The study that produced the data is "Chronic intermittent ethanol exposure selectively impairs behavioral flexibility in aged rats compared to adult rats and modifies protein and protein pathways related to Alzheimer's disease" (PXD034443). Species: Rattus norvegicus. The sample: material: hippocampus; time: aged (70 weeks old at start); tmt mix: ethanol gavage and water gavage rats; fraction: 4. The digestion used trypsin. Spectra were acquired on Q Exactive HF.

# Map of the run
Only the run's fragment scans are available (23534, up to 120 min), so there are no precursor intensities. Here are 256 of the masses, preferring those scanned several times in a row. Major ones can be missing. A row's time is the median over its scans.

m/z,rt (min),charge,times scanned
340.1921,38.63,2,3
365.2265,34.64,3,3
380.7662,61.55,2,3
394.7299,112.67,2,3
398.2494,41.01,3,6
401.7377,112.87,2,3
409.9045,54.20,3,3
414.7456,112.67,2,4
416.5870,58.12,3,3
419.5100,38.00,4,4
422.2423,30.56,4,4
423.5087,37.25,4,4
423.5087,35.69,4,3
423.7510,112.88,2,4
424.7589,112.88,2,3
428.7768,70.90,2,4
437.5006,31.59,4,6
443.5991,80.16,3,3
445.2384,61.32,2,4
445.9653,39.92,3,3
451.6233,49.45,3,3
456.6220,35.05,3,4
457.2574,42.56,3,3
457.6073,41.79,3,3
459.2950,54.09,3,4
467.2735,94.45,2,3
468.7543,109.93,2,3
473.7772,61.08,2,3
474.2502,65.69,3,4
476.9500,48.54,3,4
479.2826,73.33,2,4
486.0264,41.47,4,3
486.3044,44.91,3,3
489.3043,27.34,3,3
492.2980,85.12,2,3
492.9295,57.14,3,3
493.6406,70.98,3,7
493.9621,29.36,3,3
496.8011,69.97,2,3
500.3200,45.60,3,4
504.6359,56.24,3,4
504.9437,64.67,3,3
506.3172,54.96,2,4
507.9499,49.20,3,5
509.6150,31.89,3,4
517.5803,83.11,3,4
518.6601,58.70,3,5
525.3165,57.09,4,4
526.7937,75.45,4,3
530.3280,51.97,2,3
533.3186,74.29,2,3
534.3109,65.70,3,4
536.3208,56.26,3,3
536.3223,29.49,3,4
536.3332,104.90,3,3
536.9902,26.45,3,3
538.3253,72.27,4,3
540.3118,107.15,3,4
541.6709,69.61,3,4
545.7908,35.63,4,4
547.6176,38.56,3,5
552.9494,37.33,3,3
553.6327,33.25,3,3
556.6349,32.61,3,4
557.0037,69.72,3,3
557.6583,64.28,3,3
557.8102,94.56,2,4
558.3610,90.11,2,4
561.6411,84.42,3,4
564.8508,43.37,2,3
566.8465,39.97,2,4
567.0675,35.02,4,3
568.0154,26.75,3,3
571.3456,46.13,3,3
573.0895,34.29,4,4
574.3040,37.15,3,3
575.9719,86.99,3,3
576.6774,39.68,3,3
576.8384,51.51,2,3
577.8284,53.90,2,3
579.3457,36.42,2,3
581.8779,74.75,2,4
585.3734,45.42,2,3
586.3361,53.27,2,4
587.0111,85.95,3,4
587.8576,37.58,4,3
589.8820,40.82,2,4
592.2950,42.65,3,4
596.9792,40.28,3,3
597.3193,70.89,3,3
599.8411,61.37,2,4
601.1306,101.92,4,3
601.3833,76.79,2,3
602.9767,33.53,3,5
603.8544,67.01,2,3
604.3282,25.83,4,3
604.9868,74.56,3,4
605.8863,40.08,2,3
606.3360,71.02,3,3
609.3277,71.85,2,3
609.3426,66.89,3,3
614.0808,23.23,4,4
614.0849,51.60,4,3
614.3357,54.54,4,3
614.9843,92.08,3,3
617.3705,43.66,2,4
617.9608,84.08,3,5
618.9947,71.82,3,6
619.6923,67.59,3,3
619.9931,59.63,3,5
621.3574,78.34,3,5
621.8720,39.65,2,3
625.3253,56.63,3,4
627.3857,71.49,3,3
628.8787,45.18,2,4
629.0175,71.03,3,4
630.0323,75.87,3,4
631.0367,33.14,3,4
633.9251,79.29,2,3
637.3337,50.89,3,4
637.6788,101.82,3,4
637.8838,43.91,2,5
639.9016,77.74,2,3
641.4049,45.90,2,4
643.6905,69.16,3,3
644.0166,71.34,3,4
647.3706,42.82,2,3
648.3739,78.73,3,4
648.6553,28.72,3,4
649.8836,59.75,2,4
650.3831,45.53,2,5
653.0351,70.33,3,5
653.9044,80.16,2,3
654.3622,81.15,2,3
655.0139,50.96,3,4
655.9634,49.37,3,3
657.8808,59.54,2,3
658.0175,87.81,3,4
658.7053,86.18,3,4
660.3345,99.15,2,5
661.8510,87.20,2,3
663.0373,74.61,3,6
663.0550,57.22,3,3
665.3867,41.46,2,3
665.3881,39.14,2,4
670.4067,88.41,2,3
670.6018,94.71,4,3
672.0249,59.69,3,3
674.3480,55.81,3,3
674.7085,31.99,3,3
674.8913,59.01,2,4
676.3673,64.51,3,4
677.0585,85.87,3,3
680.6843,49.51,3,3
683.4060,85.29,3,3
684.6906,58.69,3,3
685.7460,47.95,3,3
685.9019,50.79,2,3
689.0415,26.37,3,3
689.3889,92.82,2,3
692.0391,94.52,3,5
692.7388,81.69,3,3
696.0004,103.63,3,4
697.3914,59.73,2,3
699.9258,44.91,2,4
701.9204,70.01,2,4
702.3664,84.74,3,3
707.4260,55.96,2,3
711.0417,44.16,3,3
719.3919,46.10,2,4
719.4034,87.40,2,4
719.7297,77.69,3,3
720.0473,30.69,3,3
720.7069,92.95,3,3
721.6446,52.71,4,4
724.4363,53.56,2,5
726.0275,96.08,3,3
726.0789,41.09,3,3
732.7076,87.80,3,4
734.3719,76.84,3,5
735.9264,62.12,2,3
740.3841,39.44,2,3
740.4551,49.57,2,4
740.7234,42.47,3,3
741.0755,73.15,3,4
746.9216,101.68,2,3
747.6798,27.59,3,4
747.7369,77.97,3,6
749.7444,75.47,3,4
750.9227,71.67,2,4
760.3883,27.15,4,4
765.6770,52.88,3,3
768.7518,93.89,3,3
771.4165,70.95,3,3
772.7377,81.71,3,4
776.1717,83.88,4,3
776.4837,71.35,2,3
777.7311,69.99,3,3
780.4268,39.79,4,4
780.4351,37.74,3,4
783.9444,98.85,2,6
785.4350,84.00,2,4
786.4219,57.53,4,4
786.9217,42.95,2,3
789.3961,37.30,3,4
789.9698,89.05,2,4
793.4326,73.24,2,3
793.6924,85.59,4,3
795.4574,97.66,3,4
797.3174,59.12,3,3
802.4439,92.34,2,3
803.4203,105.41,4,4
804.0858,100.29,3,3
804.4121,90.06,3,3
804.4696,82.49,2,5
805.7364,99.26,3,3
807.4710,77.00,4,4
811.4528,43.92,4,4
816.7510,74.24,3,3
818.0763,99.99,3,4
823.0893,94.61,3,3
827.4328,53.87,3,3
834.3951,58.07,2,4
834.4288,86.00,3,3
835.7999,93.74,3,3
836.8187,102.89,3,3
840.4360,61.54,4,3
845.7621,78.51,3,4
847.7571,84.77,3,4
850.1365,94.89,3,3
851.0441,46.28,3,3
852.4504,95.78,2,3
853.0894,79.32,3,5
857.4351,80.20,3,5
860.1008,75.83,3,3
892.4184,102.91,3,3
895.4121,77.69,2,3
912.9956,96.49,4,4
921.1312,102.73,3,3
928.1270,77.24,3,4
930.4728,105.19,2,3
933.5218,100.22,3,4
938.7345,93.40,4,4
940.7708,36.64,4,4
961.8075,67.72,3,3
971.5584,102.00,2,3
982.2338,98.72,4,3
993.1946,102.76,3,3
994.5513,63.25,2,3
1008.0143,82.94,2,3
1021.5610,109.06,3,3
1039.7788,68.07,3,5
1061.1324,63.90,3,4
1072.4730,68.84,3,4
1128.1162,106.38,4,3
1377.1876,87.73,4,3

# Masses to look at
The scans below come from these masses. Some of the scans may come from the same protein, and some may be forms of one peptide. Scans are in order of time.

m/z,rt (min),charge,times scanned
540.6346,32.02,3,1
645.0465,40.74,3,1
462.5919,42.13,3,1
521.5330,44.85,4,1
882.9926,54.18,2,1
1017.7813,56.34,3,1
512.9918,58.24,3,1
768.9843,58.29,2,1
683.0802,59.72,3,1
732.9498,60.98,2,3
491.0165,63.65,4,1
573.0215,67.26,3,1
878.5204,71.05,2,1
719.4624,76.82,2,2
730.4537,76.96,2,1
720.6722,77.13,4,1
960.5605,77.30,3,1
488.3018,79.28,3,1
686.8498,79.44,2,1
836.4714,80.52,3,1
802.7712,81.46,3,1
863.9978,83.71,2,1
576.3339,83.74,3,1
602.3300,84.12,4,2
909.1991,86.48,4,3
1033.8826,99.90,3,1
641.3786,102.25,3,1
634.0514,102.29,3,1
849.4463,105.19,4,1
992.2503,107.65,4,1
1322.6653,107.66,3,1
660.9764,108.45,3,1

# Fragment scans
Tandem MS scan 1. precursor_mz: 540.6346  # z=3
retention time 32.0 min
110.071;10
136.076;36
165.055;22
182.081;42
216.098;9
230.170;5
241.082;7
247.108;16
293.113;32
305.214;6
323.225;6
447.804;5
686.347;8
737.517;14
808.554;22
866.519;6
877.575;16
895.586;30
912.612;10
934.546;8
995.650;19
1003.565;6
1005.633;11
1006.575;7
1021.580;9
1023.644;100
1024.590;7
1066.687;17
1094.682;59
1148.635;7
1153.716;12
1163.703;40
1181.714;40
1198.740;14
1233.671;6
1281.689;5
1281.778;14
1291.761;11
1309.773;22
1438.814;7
Fragment ions: 136.076 is imm(Y), 182.081 is y1, 216.098 is int. SQ, 293.113 is y2-H2O, 305.214 is cleaved tag, 737.517 is b1, 808.554 is b2, 877.575 is b3-H2O, 895.586 is b3, 995.650 is a4, 1005.633 is b4-H2O, 1023.644 is b4, 1066.687 is a5, 1094.682 is b5, 1153.716 is a6, 1163.703 is b6-H2O, 1181.714 is b6, 1281.778 is a7, 1291.761 is b7-H2O, 1309.773 is b7, 1438.814 is b8
Candidate: [+304.2071]-K[+304.2071]ASQASQEY
Confidence in the match: 99%

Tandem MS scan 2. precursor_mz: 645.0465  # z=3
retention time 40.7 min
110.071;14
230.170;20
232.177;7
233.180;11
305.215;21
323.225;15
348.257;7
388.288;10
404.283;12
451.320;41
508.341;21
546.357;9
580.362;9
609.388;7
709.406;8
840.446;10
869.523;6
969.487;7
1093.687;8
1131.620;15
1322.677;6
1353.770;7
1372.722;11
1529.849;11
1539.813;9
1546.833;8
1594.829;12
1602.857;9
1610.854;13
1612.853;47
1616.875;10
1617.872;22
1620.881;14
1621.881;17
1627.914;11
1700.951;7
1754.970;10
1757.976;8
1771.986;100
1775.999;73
Fragment ions: 305.215 is cleaved tag, 404.283 is b1, 451.320 is y1, 580.362 is y2, 709.406 is y3, 840.446 is y4, 969.487 is y5, 1093.687 is b4, 1353.770 is b6, 1529.849 is y7
Candidate: [+304.2071]-VK[+304.2071]QEMEEK[+304.2071]
Confidence in the match: 98%

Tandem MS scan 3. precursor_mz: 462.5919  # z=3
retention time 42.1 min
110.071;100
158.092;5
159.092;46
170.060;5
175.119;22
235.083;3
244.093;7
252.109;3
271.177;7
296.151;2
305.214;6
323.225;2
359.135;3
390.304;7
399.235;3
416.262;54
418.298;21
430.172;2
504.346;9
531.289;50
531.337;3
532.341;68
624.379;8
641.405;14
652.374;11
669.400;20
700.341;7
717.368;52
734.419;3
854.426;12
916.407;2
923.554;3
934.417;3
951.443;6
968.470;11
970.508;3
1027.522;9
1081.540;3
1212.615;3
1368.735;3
Fragment ions: 110.071 is imm(H), 158.092 is y1-NH3, 159.092 is imm(W), 175.119 is y1, 244.093 is int. DGA, 252.109 is int. NH, 271.177 is y2-NH3, 305.214 is cleaved tag, 359.135 is int. WDG, 390.304 is a1, 399.235 is y4-NH3, 416.262 is y4, 418.298 is b1, 430.172 is int. WDGA, 504.346 is a2, 531.289 is y5, 532.341 is b2, 641.405 is a3, 652.374 is b3-NH3, 669.400 is b3, 700.341 is y6-NH3, 717.368 is y6, 854.426 is y7, 951.443 is y8-NH3, 968.470 is y8, 970.508 is b5, 1027.522 is b6, 1081.540 is b7-NH3
Candidate: [+304.2071]-INHWDGAIR
Confidence in the match: 99%

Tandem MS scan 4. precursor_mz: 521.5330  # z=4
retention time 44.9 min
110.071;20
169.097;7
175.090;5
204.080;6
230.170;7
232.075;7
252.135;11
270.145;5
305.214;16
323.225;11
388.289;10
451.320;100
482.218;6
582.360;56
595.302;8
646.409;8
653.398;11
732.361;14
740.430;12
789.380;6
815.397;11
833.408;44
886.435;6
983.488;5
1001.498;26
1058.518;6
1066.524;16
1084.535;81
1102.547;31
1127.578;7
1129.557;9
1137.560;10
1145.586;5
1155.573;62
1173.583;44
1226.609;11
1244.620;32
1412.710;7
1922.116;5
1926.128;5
Fragment ions: 110.071 is imm(H), 169.097 is int. PA, 204.080 is a2, 232.075 is b2, 252.135 is int. TPA-H2O, 270.145 is int. TPA, 305.214 is cleaved tag, 451.320 is y1, 482.218 is b4, 582.360 is y2, 595.302 is b5, 653.398 is y3, 732.361 is b6, 740.430 is y4, 815.397 is b7-H2O, 833.408 is b7, 983.488 is b9-H2O, 1001.498 is b9, 1084.535 is b10-H2O, 1102.547 is b10, 1145.586 is a11, 1155.573 is b11-H2O, 1173.583 is b11, 1226.609 is b12-H2O, 1244.620 is b12, 1412.710 is b14-H2O
Candidate: C[+57.0215]AIHLHTPATAAVSAMK[+304.2071]
Confidence in the match: 99%

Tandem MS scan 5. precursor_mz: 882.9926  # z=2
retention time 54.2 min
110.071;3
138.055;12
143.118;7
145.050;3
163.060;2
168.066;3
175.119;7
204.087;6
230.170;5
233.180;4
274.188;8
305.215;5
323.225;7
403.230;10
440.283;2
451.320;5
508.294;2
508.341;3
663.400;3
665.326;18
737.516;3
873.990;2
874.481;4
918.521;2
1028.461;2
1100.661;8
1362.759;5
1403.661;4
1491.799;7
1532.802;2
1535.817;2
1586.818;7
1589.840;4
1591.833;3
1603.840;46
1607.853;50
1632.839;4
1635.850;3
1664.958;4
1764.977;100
Fragment ions: 175.119 is y1, 274.188 is y2, 305.215 is cleaved tag, 403.230 is y3, 665.326 is y5, 737.516 is b1, 873.990 is prec-H2O(2+), 874.481 is prec-NH3(2+), 1028.461 is y8, 1100.661 is b4, 1362.759 is b6, 1491.799 is b7, 1764.977 is prec
Candidate: [+304.2071]-K[+304.2071]FTDFDEVR
Confidence in the match: 99%

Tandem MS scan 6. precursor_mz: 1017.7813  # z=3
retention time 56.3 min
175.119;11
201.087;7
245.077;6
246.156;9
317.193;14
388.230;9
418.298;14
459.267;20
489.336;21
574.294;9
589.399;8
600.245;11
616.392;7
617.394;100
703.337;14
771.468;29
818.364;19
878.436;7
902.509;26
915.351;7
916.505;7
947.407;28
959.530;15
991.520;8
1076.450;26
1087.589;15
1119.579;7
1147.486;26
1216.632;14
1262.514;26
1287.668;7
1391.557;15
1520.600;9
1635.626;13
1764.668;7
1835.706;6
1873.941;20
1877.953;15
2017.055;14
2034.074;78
Fragment ions: 175.119 is y1, 201.087 is int. AE, 245.077 is int. ED, 246.156 is y2, 317.193 is y3, 388.230 is y4, 418.298 is b1, 459.267 is y5, 489.336 is b2, 574.294 is y6, 589.399 is a3, 617.394 is b3, 703.337 is y7, 771.468 is b5, 818.364 is y8, 902.509 is b6, 947.407 is y9, 959.530 is b7, 1076.450 is y10, 1087.589 is b9, 1147.486 is y11, 1216.632 is b10, 1262.514 is y12, 1287.668 is b11, 1391.557 is y13, 1520.600 is y14, 1635.626 is y15, 1764.668 is y16, 1835.706 is y17
Candidate: [+304.2071]-LAQPGMGGAEAEDEEDAEEDEDAAAAR
Confidence in the match: 99%

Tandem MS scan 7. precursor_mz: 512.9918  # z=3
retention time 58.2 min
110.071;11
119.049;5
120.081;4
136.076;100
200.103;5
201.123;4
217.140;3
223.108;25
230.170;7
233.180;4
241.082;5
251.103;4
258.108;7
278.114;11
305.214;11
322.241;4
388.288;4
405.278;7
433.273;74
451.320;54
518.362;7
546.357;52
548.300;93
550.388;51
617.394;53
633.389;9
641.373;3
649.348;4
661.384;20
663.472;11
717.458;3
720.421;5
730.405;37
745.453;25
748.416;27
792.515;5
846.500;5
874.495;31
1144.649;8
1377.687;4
Fragment ions: 200.103 is int. AQ, 258.108 is int. QE, 305.214 is cleaved tag, 405.278 is a1, 433.273 is b1, 451.320 is y1, 518.362 is a2, 546.357 is b2, 550.388 is y2, 617.394 is b3, 663.472 is y3, 717.458 is a4, 745.453 is b4, 792.515 is y4, 846.500 is a5, 874.495 is b5
Candidate: [+304.2071]-QIAQEIVK[+304.2071]
Confidence in the match: 99%

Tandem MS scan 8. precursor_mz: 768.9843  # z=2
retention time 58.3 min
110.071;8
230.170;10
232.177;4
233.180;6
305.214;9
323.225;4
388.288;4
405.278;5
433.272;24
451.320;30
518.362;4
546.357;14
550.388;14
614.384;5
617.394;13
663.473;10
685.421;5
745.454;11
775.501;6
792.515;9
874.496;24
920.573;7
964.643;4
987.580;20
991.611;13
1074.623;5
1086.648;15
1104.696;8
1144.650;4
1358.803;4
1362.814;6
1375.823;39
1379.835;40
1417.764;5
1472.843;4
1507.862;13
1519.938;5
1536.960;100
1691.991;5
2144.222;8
The same neutral mass as scan 7, at another charge and at about the same time. The peaks in common include that scan's b2, b3, b4, b5, y1, y2, y3 and y4.
Fragment ions: 305.214 is cleaved tag, 405.278 is a1, 433.272 is b1, 451.320 is y1, 518.362 is a2, 546.357 is b2, 550.388 is y2, 617.394 is b3, 663.473 is y3, 745.454 is b4, 792.515 is y4, 874.496 is b5, 920.573 is y5, 987.580 is b6, 991.611 is y6, 1086.648 is b7, 1104.696 is y7, 1536.960 is prec
Candidate: [+304.2071]-QIAQEIVK[+304.2071]
Confidence in the match: 99%
Probable co-eluting peptide: [+304.2071]-K[+304.2071]QVLEGEDIAYK[+304.2071] [z=3] - 614.384 is y2, 685.421 is y3, 964.643 is b3, 1507.862 is b8, 1691.991 is b10

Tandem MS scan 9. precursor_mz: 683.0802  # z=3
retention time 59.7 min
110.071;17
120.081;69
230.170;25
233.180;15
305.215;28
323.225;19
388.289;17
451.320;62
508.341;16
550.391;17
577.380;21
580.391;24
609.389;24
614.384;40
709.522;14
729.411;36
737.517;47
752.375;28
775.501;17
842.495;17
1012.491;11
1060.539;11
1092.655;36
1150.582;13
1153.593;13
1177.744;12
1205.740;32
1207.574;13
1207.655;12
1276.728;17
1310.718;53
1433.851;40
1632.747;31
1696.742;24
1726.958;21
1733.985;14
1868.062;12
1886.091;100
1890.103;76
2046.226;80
Fragment ions: 305.215 is cleaved tag, 451.320 is y1, 614.384 is y2, 709.522 is a1, 729.411 is y3, 737.517 is b1, 842.495 is y4, 1092.655 is b4, 1177.744 is a5, 1205.740 is b5, 1310.718 is y8, 1433.851 is b7
Candidate: [+304.2071]-K[+304.2071]PEELIDYK[+304.2071]
Confidence in the match: 99%

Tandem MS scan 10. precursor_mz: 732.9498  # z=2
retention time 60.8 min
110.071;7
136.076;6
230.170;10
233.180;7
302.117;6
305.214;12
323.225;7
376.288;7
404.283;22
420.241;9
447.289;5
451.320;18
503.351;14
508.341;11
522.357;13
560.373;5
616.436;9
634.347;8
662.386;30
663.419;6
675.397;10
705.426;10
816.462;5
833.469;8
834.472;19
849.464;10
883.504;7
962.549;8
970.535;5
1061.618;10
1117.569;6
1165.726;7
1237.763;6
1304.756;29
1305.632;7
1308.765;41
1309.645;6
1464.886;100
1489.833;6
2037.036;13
Fragment ions: 305.214 is cleaved tag, 376.288 is a1, 404.283 is b1, 451.320 is y1, 503.351 is b2, 508.341 is y2, 616.436 is b3, 849.464 is y5, 962.549 is y6, 1061.618 is y7, 1464.886 is prec
Candidate: [+304.2071]-VVLDPEGK[+304.2071]
Confidence in the match: 99%

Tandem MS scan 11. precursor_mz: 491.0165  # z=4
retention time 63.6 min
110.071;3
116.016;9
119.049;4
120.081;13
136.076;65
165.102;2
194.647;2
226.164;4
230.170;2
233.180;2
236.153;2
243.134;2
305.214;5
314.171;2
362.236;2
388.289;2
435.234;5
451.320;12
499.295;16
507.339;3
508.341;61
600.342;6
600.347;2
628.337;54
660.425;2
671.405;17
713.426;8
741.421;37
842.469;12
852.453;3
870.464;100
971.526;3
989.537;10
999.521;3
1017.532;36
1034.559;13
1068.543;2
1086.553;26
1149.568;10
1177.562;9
Fragment ions: 110.071 is imm(H), 120.081 is imm(F), 136.076 is imm(Y), 226.164 is y1(2+), 243.134 is int. EL, 305.214 is cleaved tag, 362.236 is b1, 451.320 is y1, 499.295 is b2, 508.341 is y2, 600.342 is a3, 628.337 is b3, 671.405 is y3, 713.426 is a4, 741.421 is b4, 842.469 is a5, 852.453 is b5-H2O, 870.464 is b5, 989.537 is a6, 999.521 is b6-H2O, 1017.532 is b6, 1149.568 is a7, 1177.562 is b7
Candidate: [+304.2071]-GHELEFC[+57.0215]LYGK[+304.2071]
Confidence in the match: 99%

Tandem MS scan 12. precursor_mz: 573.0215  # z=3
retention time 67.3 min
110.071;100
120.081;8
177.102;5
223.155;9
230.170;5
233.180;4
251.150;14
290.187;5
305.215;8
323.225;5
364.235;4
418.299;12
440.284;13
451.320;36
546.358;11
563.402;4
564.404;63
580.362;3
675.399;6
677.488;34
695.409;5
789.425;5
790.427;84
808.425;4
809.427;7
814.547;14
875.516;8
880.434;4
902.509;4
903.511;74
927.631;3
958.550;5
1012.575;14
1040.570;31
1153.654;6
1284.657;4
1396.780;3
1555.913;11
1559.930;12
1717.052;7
Fragment ions: 110.071 is imm(H), 223.155 is int. LH-CO, 251.150 is int. LH, 305.215 is cleaved tag, 364.235 is int. LHI, 418.299 is b1, 451.320 is y1, 546.358 is b2, 564.404 is y2, 675.399 is b3, 677.488 is y3, 790.427 is b4, 814.547 is y4, 875.516 is a5, 903.511 is b5, 927.631 is y5, 1012.575 is a6, 1040.570 is b6, 1153.654 is b7, 1717.052 is prec
Candidate: [+304.2071]-LQEDLHILK[+304.2071]
Confidence in the match: 99%

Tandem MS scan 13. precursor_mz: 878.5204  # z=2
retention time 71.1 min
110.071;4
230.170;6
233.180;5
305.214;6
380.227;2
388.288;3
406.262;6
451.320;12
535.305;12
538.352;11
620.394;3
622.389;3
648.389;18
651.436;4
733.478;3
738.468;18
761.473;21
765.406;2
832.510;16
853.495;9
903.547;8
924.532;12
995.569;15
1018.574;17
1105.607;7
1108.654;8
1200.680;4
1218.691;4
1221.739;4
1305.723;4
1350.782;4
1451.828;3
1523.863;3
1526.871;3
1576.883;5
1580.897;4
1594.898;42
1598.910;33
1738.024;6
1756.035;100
Fragment ions: 305.214 is cleaved tag, 406.262 is b1, 451.320 is y1, 535.305 is b2, 538.352 is y2, 620.394 is a3, 648.389 is b3, 651.436 is y3, 733.478 is a4, 738.468 is y4, 761.473 is b4, 832.510 is b5, 853.495 is y5, 903.547 is b6, 924.532 is y6, 995.569 is y7, 1018.574 is b7, 1105.607 is b8, 1108.654 is y8, 1200.680 is b9-H2O, 1218.691 is b9, 1221.739 is y9, 1305.723 is b10, 1350.782 is y10, 1756.035 is prec
Candidate: [+304.2071]-TELLAADSLSK[+304.2071]
Confidence in the match: 99%

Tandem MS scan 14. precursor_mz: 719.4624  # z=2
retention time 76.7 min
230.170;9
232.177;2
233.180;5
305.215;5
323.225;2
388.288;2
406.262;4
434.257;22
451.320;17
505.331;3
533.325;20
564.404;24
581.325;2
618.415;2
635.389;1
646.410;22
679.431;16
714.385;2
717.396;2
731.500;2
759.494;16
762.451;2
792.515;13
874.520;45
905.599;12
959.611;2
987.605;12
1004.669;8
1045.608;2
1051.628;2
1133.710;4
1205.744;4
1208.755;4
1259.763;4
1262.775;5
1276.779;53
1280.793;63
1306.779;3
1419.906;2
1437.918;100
Fragment ions: 305.215 is cleaved tag, 406.262 is a1, 434.257 is b1, 451.320 is y1, 505.331 is a2, 533.325 is b2, 564.404 is y2, 618.415 is a3, 646.410 is b3, 679.431 is y3, 731.500 is a4, 759.494 is b4, 792.515 is y4, 874.520 is b5, 905.599 is y5, 959.611 is a6, 987.605 is b6, 1004.669 is y6, 1437.918 is prec
Candidate: [+304.2071]-EVLLDIK[+304.2071]
Confidence in the match: 99%

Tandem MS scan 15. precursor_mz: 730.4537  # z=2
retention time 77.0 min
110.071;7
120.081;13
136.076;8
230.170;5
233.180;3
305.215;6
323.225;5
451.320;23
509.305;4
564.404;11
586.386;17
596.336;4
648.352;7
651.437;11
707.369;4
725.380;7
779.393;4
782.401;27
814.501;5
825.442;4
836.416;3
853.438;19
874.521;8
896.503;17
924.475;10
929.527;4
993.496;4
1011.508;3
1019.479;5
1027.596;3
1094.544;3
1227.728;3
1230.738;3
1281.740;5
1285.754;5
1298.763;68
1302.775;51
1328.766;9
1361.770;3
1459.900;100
Fragment ions: 305.215 is cleaved tag, 451.320 is y1, 564.404 is y2, 814.501 is y4, 896.503 is b5, 1459.900 is prec
Candidate: [+304.2071]-EVLLDIK[+304.2071] + a sodium ion in place of a proton (+21.982 Da) (site open)
Confidence in the match: 30%
Not ruled out: [+304.2071]-ETLTFLK[+304.2071], probability 10%; something else, probability 60%

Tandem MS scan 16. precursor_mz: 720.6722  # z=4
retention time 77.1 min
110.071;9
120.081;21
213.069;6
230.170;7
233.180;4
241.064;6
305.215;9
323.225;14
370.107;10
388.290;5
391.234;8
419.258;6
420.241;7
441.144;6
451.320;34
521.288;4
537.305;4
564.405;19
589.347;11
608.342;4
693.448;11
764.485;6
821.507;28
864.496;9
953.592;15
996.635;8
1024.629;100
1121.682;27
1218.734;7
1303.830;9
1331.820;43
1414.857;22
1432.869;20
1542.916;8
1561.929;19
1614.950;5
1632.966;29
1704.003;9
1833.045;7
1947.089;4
Fragment ions: 305.215 is cleaved tag, 451.320 is y1, 521.288 is b2, 537.305 is int. PPLTQ, 564.405 is y2, 589.347 is y8(2+), 608.342 is int. PPLTQA, 693.448 is y3, 764.485 is y4, 821.507 is y5, 953.592 is b3, 996.635 is a4, 1024.629 is b4, 1121.682 is b5, 1218.734 is b6, 1303.830 is a7, 1331.820 is b7, 1414.857 is b8-H2O, 1432.869 is b8, 1542.916 is b9-H2O, 1614.950 is b10-NH3
Candidate: [+304.2071]-TDK[+304.2071]APPLTQAAENIGAELK[+304.2071]
Confidence in the match: 99%

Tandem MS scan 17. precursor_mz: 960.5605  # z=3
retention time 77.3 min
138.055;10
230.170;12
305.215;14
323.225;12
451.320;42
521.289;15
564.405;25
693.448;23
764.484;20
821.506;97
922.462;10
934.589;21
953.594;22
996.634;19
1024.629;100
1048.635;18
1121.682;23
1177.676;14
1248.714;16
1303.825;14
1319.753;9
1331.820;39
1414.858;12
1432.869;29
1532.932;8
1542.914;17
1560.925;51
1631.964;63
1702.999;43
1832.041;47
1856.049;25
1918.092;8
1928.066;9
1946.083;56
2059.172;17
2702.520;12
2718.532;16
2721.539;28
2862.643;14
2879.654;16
Same neutral mass as scan 16, at another charge and at about the same time. The peaks in common include that scan's b5, b7, b8, y1, y2, y3, y4 and y5.
Fragment ions: 305.215 is cleaved tag, 451.320 is y1, 521.289 is b2, 564.405 is y2, 693.448 is y3, 764.484 is y4, 821.506 is y5, 934.589 is y6, 953.594 is b3, 996.634 is a4, 1024.629 is b4, 1048.635 is y7, 1121.682 is b5, 1177.676 is y8, 1248.714 is y9, 1303.825 is a7, 1319.753 is y10, 1331.820 is b7, 1414.858 is b8-H2O, 1432.869 is b8, 1532.932 is a9, 1542.914 is b9-H2O, 1560.925 is b9, 1631.964 is b10, 1702.999 is b11, 1832.041 is b12, 1856.049 is y15, 1918.092 is a13, 1928.066 is b13-H2O, 1946.083 is b13, 2059.172 is b14, 2879.654 is prec
Candidate: [+304.2071]-TDK[+304.2071]APPLTQAAENIGAELK[+304.2071]
Confidence in the match: 99%

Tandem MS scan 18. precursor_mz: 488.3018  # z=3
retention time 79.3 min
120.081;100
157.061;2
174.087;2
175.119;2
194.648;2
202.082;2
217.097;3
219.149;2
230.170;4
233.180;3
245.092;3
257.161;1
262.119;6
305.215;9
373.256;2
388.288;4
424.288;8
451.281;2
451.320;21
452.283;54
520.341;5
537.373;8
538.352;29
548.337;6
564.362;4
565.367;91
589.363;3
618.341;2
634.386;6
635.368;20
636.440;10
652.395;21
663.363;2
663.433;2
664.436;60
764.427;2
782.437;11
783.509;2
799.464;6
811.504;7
Fragment ions: 120.081 is imm(F), 174.087 is int. NS-CO, 202.082 is int. NS, 262.119 is int. FN, 305.215 is cleaved tag, 424.288 is a1, 451.320 is y1, 452.283 is b1, 520.341 is y2-H2O, 537.373 is a2, 538.352 is y2, 565.367 is b2, 634.386 is y3-H2O, 635.368 is y3-NH3, 636.440 is a3, 652.395 is y3, 664.436 is b3, 782.437 is y4-NH3, 783.509 is a4, 799.464 is y4, 811.504 is b4
Candidate: [+304.2071]-FLVFNSK[+304.2071]
Confidence in the match: 99%

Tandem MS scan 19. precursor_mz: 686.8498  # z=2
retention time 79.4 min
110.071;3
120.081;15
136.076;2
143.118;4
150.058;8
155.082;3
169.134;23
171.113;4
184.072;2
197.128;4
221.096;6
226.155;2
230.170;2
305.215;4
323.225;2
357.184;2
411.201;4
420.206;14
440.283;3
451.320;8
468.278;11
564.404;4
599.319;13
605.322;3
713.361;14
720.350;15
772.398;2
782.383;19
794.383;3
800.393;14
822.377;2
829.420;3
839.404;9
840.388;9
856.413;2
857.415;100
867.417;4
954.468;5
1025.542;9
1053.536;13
Fragment ions: 136.076 is imm(Y), 143.118 is int. VA-CO, 150.058 is y1, 155.082 is int. GP, 169.134 is int. PV-CO, 171.113 is int. VA, 197.128 is int. PV, 221.096 is y2, 305.215 is cleaved tag, 440.283 is a1, 468.278 is b1, 599.319 is b2, 713.361 is b3, 772.398 is a4, 782.383 is b4-H2O, 800.393 is b4, 829.420 is a5, 839.404 is b5-H2O, 840.388 is b5-NH3, 857.415 is b5, 954.468 is b6, 1025.542 is a7, 1053.536 is b7
Candidate: [+304.2071]-YMNSGPVVAM
Confidence in the match: 99%

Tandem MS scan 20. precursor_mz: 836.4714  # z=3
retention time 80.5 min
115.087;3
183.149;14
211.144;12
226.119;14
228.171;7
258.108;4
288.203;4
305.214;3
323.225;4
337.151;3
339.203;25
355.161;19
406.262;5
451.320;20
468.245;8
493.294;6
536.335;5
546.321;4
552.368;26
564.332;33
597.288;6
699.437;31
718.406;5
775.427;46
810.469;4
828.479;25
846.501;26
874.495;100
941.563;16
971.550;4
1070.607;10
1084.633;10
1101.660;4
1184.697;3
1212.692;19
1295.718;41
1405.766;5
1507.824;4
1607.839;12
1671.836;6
Fragment ions: 183.149 is int. PL-CO, 211.144 is int. PL, 226.119 is int. QP, 258.108 is int. QE, 305.214 is cleaved tag, 337.151 is int. PQE-H2O, 339.203 is int. PLQ, 355.161 is int. PQE, 406.262 is b1, 451.320 is y1, 468.245 is int. PQEL, 493.294 is b2, 536.335 is a3, 546.321 is b3-H2O, 552.368 is y2, 564.332 is b3, 597.288 is int. PQELE, 699.437 is y3, 718.406 is b5, 775.427 is b6, 810.469 is y4-H2O, 828.479 is y4, 846.501 is a7, 874.495 is b7, 941.563 is y5, 971.550 is b8, 1070.607 is y6, 1084.633 is b9, 1184.697 is a10, 1212.692 is b10, 1295.718 is y8, 1405.766 is y9-H2O
Candidate: [+304.2071]-TSAPGGVPLQPQELEFTK[+304.2071]
Confidence in the match: 99%

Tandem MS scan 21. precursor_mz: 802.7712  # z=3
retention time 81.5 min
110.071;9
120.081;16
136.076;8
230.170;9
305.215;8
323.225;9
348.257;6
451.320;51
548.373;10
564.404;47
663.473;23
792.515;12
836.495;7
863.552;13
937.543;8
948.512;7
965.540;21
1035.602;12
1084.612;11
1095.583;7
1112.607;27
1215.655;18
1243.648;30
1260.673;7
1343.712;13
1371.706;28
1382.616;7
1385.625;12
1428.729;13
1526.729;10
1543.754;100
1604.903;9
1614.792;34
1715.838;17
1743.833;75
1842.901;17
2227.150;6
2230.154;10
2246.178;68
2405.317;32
Fragment ions: 120.081 is imm(F), 305.215 is cleaved tag, 451.320 is y1, 564.404 is y2, 663.473 is y3, 792.515 is y4, 836.495 is b4, 863.552 is y5, 937.543 is a5, 948.512 is b5-NH3, 965.540 is b5, 1035.602 is y7, 1084.612 is a6, 1095.583 is b6-NH3, 1112.607 is b6, 1215.655 is a7, 1243.648 is b7, 1343.712 is a8, 1371.706 is b8, 1428.729 is b9, 1526.729 is b10-NH3, 1543.754 is b10, 1614.792 is b11, 1715.838 is a12, 1743.833 is b12, 1842.901 is b13
Candidate: [+304.2071]-RVFEEFMQGDAEVLK[+304.2071]
Confidence in the match: 99%

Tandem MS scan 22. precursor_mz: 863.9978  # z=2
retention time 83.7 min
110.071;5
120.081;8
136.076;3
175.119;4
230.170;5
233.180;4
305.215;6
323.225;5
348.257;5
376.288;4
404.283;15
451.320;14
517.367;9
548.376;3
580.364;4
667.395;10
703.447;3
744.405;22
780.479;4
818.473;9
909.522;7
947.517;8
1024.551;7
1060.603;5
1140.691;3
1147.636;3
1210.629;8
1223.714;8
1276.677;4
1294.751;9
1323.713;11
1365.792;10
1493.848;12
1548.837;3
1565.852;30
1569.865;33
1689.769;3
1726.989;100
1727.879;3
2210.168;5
Fragment ions: 305.215 is cleaved tag, 376.288 is a1, 404.283 is b1, 451.320 is y1, 517.367 is b2, 580.364 is y2, 667.395 is y3, 703.447 is b3, 780.479 is y4, 818.473 is b4, 909.522 is y5, 947.517 is b5, 1024.551 is y6, 1060.603 is b6, 1147.636 is b7, 1210.629 is y7, 1276.677 is b8, 1323.713 is y8, 1726.989 is prec
Candidate: [+304.2071]-VLWDELSEK[+304.2071]
Confidence in the match: 99%

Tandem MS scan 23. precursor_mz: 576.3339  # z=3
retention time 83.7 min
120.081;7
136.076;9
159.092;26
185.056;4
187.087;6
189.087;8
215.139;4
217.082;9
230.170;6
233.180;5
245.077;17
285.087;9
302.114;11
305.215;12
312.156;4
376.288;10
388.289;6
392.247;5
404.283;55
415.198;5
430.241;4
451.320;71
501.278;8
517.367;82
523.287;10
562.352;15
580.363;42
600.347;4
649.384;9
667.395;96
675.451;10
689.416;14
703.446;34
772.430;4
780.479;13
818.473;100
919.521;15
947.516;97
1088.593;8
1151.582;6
Same neutral mass as scan 22, in a different charge state and at about the same time. The peaks in common include scan 22's b2, b3, b4, b5, y1, y2, y3 and y4.
Fragment ions: 159.092 is imm(W), 189.087 is int. SE-CO, 217.082 is int. SE, 245.077 is int. DE, 302.114 is int. WD, 305.215 is cleaved tag, 376.288 is a1, 404.283 is b1, 415.198 is int. LWD, 451.320 is y1, 517.367 is b2, 562.352 is y2-H2O, 580.363 is y2, 649.384 is y3-H2O, 667.395 is y3, 675.451 is a3, 703.446 is b3, 780.479 is y4, 818.473 is b4, 919.521 is a5, 947.516 is b5
Candidate: [+304.2071]-VLWDELSEK[+304.2071]
Confidence in the match: 99%

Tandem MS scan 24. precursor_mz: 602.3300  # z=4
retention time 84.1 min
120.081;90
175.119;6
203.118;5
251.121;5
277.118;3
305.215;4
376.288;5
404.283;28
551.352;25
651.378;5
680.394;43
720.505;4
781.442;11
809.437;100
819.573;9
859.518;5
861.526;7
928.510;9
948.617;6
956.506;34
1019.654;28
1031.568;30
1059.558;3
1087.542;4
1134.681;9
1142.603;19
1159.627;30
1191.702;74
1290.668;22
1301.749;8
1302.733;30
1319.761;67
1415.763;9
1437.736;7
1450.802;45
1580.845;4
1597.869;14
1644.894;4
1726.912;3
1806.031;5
Fragment ions: 120.081 is imm(F), 175.119 is y1, 277.118 is int. FE, 305.215 is cleaved tag, 376.288 is a1, 404.283 is b1, 551.352 is b2, 651.378 is y9-H2O(2+), 680.394 is b3, 720.505 is y3, 781.442 is a4, 809.437 is b4, 819.573 is y4, 928.510 is a5, 948.617 is y5, 956.506 is b5, 1019.654 is y6, 1087.542 is b6, 1134.681 is y7, 1191.702 is y8, 1301.749 is y9-H2O, 1302.733 is y9-NH3, 1319.761 is y9, 1450.802 is y10, 1580.845 is y11-NH3, 1597.869 is y11, 1726.912 is y12
Candidate: [+304.2071]-VFEEFMQGDAEVLK[+304.2071]R
Confidence in the match: 99%

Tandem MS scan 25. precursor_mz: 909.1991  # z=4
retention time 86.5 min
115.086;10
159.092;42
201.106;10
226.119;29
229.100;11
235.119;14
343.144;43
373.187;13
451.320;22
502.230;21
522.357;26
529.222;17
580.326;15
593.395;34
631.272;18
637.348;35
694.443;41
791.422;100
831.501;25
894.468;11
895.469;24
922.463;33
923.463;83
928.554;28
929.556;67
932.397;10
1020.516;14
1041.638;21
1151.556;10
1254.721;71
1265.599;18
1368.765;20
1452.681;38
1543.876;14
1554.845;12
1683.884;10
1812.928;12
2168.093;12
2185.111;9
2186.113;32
Fragment ions: 159.092 is imm(W), 343.144 is int. PMN, 373.187 is int. PQF, 451.320 is y1, 502.230 is int. PQFE, 522.357 is y2, 529.222 is int. PMNW, 580.326 is b3, 593.395 is y3, 631.272 is int. PQFEE, 637.348 is b4, 694.443 is y4, 791.422 is b6, 831.501 is y5, 894.468 is a7, 922.463 is b7, 928.554 is y6, 1041.638 is y7
Candidate: [+304.2071]-STSGPGMPMNWPQFEEWNPDLPHTAAK[+304.2071]
Confidence in the match: 90%

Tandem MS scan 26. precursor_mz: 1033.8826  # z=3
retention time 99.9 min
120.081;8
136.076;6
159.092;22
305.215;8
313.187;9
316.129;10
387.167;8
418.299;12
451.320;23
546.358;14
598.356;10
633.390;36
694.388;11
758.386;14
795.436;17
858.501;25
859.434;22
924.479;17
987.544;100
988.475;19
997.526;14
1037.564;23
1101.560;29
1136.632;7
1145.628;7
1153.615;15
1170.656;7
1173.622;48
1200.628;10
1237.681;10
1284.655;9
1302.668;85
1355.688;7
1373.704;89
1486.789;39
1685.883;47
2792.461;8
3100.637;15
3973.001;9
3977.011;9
Fragment ions: 159.092 is imm(W), 305.215 is cleaved tag, 313.187 is int. AIQ, 316.129 is int. EW, 387.167 is int. WEA, 418.299 is b1, 451.320 is y1, 546.358 is b2, 598.356 is y2, 633.390 is b3, 694.388 is y3-CH4SO, 758.386 is y3, 795.436 is y4-CH4SO, 858.501 is b5, 859.434 is y4, 924.479 is y5-CH4SO, 987.544 is b6, 988.475 is y5, 1037.564 is y6-CH4SO, 1101.560 is y6, 1136.632 is y7-CH4SO, 1145.628 is a7, 1173.622 is b7, 1200.628 is y7, 1237.681 is y8-CH4SO, 1284.655 is b8-H2O, 1302.668 is b8, 1355.688 is b9-H2O, 1373.704 is b9, 1486.789 is b10, 1685.883 is b12
Candidate: [+304.2071]-IQSPQEWEAIQALTVLETC[+57.0215]M[+15.9949]K[+304.2071]
Confidence in the match: 99%

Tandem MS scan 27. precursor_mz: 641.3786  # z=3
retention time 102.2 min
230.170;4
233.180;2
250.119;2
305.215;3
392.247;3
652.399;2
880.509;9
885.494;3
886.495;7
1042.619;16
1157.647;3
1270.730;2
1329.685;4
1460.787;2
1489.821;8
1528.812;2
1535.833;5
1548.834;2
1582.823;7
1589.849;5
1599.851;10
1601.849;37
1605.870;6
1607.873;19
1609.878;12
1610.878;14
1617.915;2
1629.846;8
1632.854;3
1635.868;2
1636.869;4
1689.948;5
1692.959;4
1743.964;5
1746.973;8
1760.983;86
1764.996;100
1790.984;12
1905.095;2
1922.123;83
Fragment ions: no assignments
Candidate: none found

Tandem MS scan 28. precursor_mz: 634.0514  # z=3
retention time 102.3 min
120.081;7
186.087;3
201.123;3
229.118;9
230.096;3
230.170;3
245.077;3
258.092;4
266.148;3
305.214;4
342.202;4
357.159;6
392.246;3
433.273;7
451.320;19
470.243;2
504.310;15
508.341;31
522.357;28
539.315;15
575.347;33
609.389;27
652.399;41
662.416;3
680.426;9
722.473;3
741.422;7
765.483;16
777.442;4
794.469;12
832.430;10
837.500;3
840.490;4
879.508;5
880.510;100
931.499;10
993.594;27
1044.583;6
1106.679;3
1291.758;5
Fragment ions: 120.081 is imm(F), 186.087 is int. NA, 201.123 is int. LD-CO, 229.118 is int. LD, 305.214 is cleaved tag, 342.202 is int. LLD, 392.246 is b1, 451.320 is y1, 508.341 is y2, 539.315 is b2, 609.389 is y3, 652.399 is b3, 662.416 is y4-H2O, 680.426 is y4, 765.483 is b4, 777.442 is y5-NH3, 794.469 is y5, 880.510 is b5, 993.594 is b6, 1106.679 is b7, 1291.758 is b9
Candidate: [+304.2071]-SFLLDLLNATGK[+304.2071]
Confidence in the match: 99%

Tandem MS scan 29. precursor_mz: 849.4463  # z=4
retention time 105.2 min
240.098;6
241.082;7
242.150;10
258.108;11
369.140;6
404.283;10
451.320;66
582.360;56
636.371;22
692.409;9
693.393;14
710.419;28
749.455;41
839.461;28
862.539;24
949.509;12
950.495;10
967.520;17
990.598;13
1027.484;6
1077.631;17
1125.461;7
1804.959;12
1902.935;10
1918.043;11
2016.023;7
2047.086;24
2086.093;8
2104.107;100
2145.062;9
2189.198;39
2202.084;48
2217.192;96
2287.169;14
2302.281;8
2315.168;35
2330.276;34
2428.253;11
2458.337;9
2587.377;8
Fragment ions: 240.098 is int. QE-H2O, 242.150 is int. LQ, 258.108 is int. QE, 404.283 is b1, 451.320 is y1, 582.360 is y2, 636.371 is b3, 692.409 is y3-H2O, 693.393 is y3-NH3, 710.419 is y3, 749.455 is b4, 839.461 is y4, 862.539 is b5, 949.509 is y5-H2O, 950.495 is y5-NH3, 967.520 is y5, 990.598 is b6, 1077.631 is b7, 1804.959 is b13-H3PO4, 1902.935 is b13, 1918.043 is b14-H3PO4, 2016.023 is b14, 2047.086 is b15-H3PO4, 2104.107 is b16-H3PO4, 2145.062 is b15, 2202.084 is b16, 2217.192 is b17-H3PO4, 2287.169 is a17, 2315.168 is b17, 2330.276 is b18-H3PO4, 2428.253 is b18, 2458.337 is b19-H3PO4, 2587.377 is b20-H3PO4
Candidate: [+304.2071]-VTMILQSPS[+79.9663]FREELEGLIQEQMK[+304.2071]
Confidence in the match: 85%
Not ruled out: [+304.2071]-VTMILQS[+79.9663]PSFREELEGLIQEQMK[+304.2071], probability 5%

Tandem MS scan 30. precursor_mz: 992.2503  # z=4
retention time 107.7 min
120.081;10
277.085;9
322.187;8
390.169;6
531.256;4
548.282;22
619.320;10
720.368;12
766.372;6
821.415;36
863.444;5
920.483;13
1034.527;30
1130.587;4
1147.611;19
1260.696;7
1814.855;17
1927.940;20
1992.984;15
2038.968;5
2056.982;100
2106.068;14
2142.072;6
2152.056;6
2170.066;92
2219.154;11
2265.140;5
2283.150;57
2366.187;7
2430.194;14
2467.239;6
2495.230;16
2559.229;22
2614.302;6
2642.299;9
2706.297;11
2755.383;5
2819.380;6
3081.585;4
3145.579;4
Fragment ions: 120.081 is imm(F), 277.085 is int. M[+15.9949]E, 322.187 is y2, 390.169 is int. LM[+15.9949]E, 531.256 is y4-NH3, 548.282 is y4, 619.320 is y5, 720.368 is y6, 766.372 is b4, 821.415 is y7, 920.483 is y8, 1034.527 is y9, 1130.587 is y10-NH3, 1147.611 is y10, 1260.696 is y11, 1814.855 is b13, 1927.940 is b14, 1992.984 is b15-CH4SO, 2038.968 is b15-H2O, 2056.982 is b15, 2106.068 is b16-CH4SO, 2142.072 is a16, 2152.056 is b16-H2O, 2170.066 is b16, 2219.154 is b17-CH4SO, 2265.140 is b17-H2O, 2283.150 is b17, 2366.187 is b18-CH4SO, 2430.194 is b18, 2495.230 is b19-CH4SO, 2559.229 is b19, 2642.299 is b20-CH4SO, 2706.297 is b20, 2755.383 is b21-CH4SO, 2819.380 is b21, 3081.585 is b24-CH4SO, 3145.579 is b24
Candidate: [+304.2071]-ENM[+15.9949]AYTVEGIRDDIEILM[+15.9949]EFLLNVTTAPEFR
Confidence in the match: 99%

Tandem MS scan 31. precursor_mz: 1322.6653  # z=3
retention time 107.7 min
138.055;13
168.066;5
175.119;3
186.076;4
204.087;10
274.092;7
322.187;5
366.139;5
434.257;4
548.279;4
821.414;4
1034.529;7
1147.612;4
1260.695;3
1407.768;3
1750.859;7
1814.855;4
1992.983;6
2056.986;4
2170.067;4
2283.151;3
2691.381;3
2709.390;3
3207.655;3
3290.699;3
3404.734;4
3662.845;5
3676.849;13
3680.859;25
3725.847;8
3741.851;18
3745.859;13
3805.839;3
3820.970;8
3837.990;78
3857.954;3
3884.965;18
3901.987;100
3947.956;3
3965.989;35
Same neutral mass as scan 30, at another charge and at about the same time. Shared peaks include scan 30's b16, b17, y2, y4, y7, y9, y10 and y11.
Fragment ions: 175.119 is y1, 322.187 is y2, 434.257 is b1, 548.279 is y4, 821.414 is y7, 1034.529 is y9, 1147.612 is y10, 1260.695 is y11, 1407.768 is y12, 1750.859 is b13-CH4SO, 1814.855 is b13, 1992.983 is b15-CH4SO, 2056.986 is b15, 2170.067 is b16, 2283.151 is b17, 2691.381 is y23-NH3, 3207.655 is y28-CH4SO, 3965.989 is prec
Candidate: [+304.2071]-ENM[+15.9949]AYTVEGIRDDIEILM[+15.9949]EFLLNVTTAPEFR
Confidence in the match: 90%

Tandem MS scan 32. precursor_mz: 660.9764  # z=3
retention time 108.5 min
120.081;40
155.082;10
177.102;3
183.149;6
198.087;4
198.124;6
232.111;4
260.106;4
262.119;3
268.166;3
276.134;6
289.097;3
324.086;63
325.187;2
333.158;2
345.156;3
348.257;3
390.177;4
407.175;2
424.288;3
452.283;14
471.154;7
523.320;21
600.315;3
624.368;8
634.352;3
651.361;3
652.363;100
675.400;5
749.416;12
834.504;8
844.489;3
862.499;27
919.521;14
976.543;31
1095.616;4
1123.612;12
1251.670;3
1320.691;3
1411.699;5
Fragment ions: 120.081 is imm(F), 155.082 is int. PG, 232.111 is int. C[+57.0215]V-CO, 260.106 is int. C[+57.0215]V, 262.119 is int. GGF, 268.166 is int. PIG, 276.134 is int. FQ, 289.097 is int. QC[+57.0215], 324.086 is y3, 325.187 is int. PIGG, 333.158 is int. GFQ, 390.177 is int. GGFQ, 407.175 is int. C[+57.0215]VF, 424.288 is a1, 452.283 is b1, 471.154 is y4, 523.320 is b2, 600.315 is int. PIGGFQ, 624.368 is a3, 634.352 is b3-H2O, 652.363 is b3, 749.416 is b4, 834.504 is a5, 844.489 is b5-H2O, 862.499 is b5, 919.521 is b6, 976.543 is b7, 1095.616 is a8, 1123.612 is b8, 1251.670 is b9, 1411.699 is b10
Candidate: [+304.2071]-FAEPIGGFQC[+57.0215]VFPGC[+47.9847]
Confidence in the match: 80%
Not ruled out: something else, probability 20%

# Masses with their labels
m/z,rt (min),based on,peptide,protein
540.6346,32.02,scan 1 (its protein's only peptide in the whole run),[+304.2071]-K[+304.2071]ASQASQEY,H2ax (rests on one peptide)
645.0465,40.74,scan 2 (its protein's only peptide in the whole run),[+304.2071]-VK[+304.2071]QEMEEK[+304.2071],Ift57 (rests on one peptide)
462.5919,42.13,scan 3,[+304.2071]-INHWDGAIR,Tbcd
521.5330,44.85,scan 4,C[+57.0215]AIHLHTPATAAVSAMK[+304.2071],Add2
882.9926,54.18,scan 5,[+304.2071]-K[+304.2071]FTDFDEVR,Dnm3 (or a close relative)
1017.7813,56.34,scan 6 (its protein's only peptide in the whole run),[+304.2071]-LAQPGMGGAEAEDEEDAEEDEDAAAAR,Dact3 (rests on one peptide)
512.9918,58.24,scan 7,[+304.2071]-QIAQEIVK[+304.2071],a variant or close relative of Ksr1
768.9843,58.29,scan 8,[+304.2071]-QIAQEIVK[+304.2071],a variant or close relative of Ksr1
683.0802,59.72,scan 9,[+304.2071]-K[+304.2071]PEELIDYK[+304.2071],Nme2
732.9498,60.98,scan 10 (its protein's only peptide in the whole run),[+304.2071]-VVLDPEGK[+304.2071],Moxd1 (rests on one peptide)
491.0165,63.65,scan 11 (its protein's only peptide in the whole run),[+304.2071]-GHELEFC[+57.0215]LYGK[+304.2071],Sort1 (rests on one peptide)
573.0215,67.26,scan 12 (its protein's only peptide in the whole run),[+304.2071]-LQEDLHILK[+304.2071],Znfx1 (rests on one peptide)
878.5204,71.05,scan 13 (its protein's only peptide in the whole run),[+304.2071]-TELLAADSLSK[+304.2071],Dagla (rests on one peptide)
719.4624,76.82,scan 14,[+304.2071]-EVLLDIK[+304.2071],Pacsin1 (or a close relative)
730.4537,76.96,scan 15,"[+304.2071]-EVLLDIK[+304.2071], carrying a sodium ion in place of a proton (+21.982 Da) at an undetermined site (only a guess)","Pacsin1 (or a close relative), if the peptide is right"
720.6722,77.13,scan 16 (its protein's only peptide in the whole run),[+304.2071]-TDK[+304.2071]APPLTQAAENIGAELK[+304.2071],Slc30a9 (rests on one peptide)
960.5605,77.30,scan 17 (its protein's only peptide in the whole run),[+304.2071]-TDK[+304.2071]APPLTQAAENIGAELK[+304.2071],Slc30a9 (rests on one peptide)
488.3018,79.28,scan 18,[+304.2071]-FLVFNSK[+304.2071],Gk
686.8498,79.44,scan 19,[+304.2071]-YMNSGPVVAM,Nme2
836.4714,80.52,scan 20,[+304.2071]-TSAPGGVPLQPQELEFTK[+304.2071],Uqcrc2
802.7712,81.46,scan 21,[+304.2071]-RVFEEFMQGDAEVLK[+304.2071],Itpka
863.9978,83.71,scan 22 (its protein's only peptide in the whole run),[+304.2071]-VLWDELSEK[+304.2071],Stk32c (rests on one peptide)
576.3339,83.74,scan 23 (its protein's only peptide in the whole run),[+304.2071]-VLWDELSEK[+304.2071],Stk32c (rests on one peptide)
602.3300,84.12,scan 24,[+304.2071]-VFEEFMQGDAEVLK[+304.2071]R,Itpka
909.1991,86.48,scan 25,[+304.2071]-STSGPGMPMNWPQFEEWNPDLPHTAAK[+304.2071],Pacsin1
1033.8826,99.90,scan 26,[+304.2071]-IQSPQEWEAIQALTVLETC[+57.0215]M[+15.9949]K[+304.2071],Gga1
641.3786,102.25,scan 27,not assigned,-
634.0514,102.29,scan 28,[+304.2071]-SFLLDLLNATGK[+304.2071],Ddx3x
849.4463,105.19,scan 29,[+304.2071]-VTMILQSPS[+79.9663]FREELEGLIQEQMK[+304.2071] (site uncertain),Add2
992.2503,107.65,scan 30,[+304.2071]-ENM[+15.9949]AYTVEGIRDDIEILM[+15.9949]EFLLNVTTAPEFR,Uqcrc2
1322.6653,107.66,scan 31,[+304.2071]-ENM[+15.9949]AYTVEGIRDDIEILM[+15.9949]EFLLNVTTAPEFR,Uqcrc2
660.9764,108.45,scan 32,[+304.2071]-FAEPIGGFQC[+57.0215]VFPGC[+47.9847] (uncertain),"Ppme1, if the peptide is right"

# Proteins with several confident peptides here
- Scans 4 and 29: 2 peptides of Beta-adducin (Add2, Q05764). These scans cover residues 54-76 and 224-240 of its 725 residues.
- Scans 9 and 19: 2 peptides of Nucleoside diphosphate kinase B (Nme2, P19804). These scans cover residues 67-76 and 135-143 of its 152 residues.
- Scans 14 and 25: 2 peptides of Protein kinase C and casein kinase substrate in neurons protein 1 (Pacsin1, Q9Z0W5). These scans cover residues 244-250 and 286-312 of its 441 residues. 1 of the peptides could also come from a close relative. Scan 15 may belong here too.
- Scans 20, 30 and 31: 2 peptides of Cytochrome b-c1 complex subunit 2, mitochondrial (Uqcrc2, P32551). These scans cover residues 24-41 and 116-146 of its 452 residues.
- Scans 21 and 24: 2 peptides of Inositol-trisphosphate 3-kinase A (Itpka, P17105). These scans cover residues 355-370 of its 459 residues.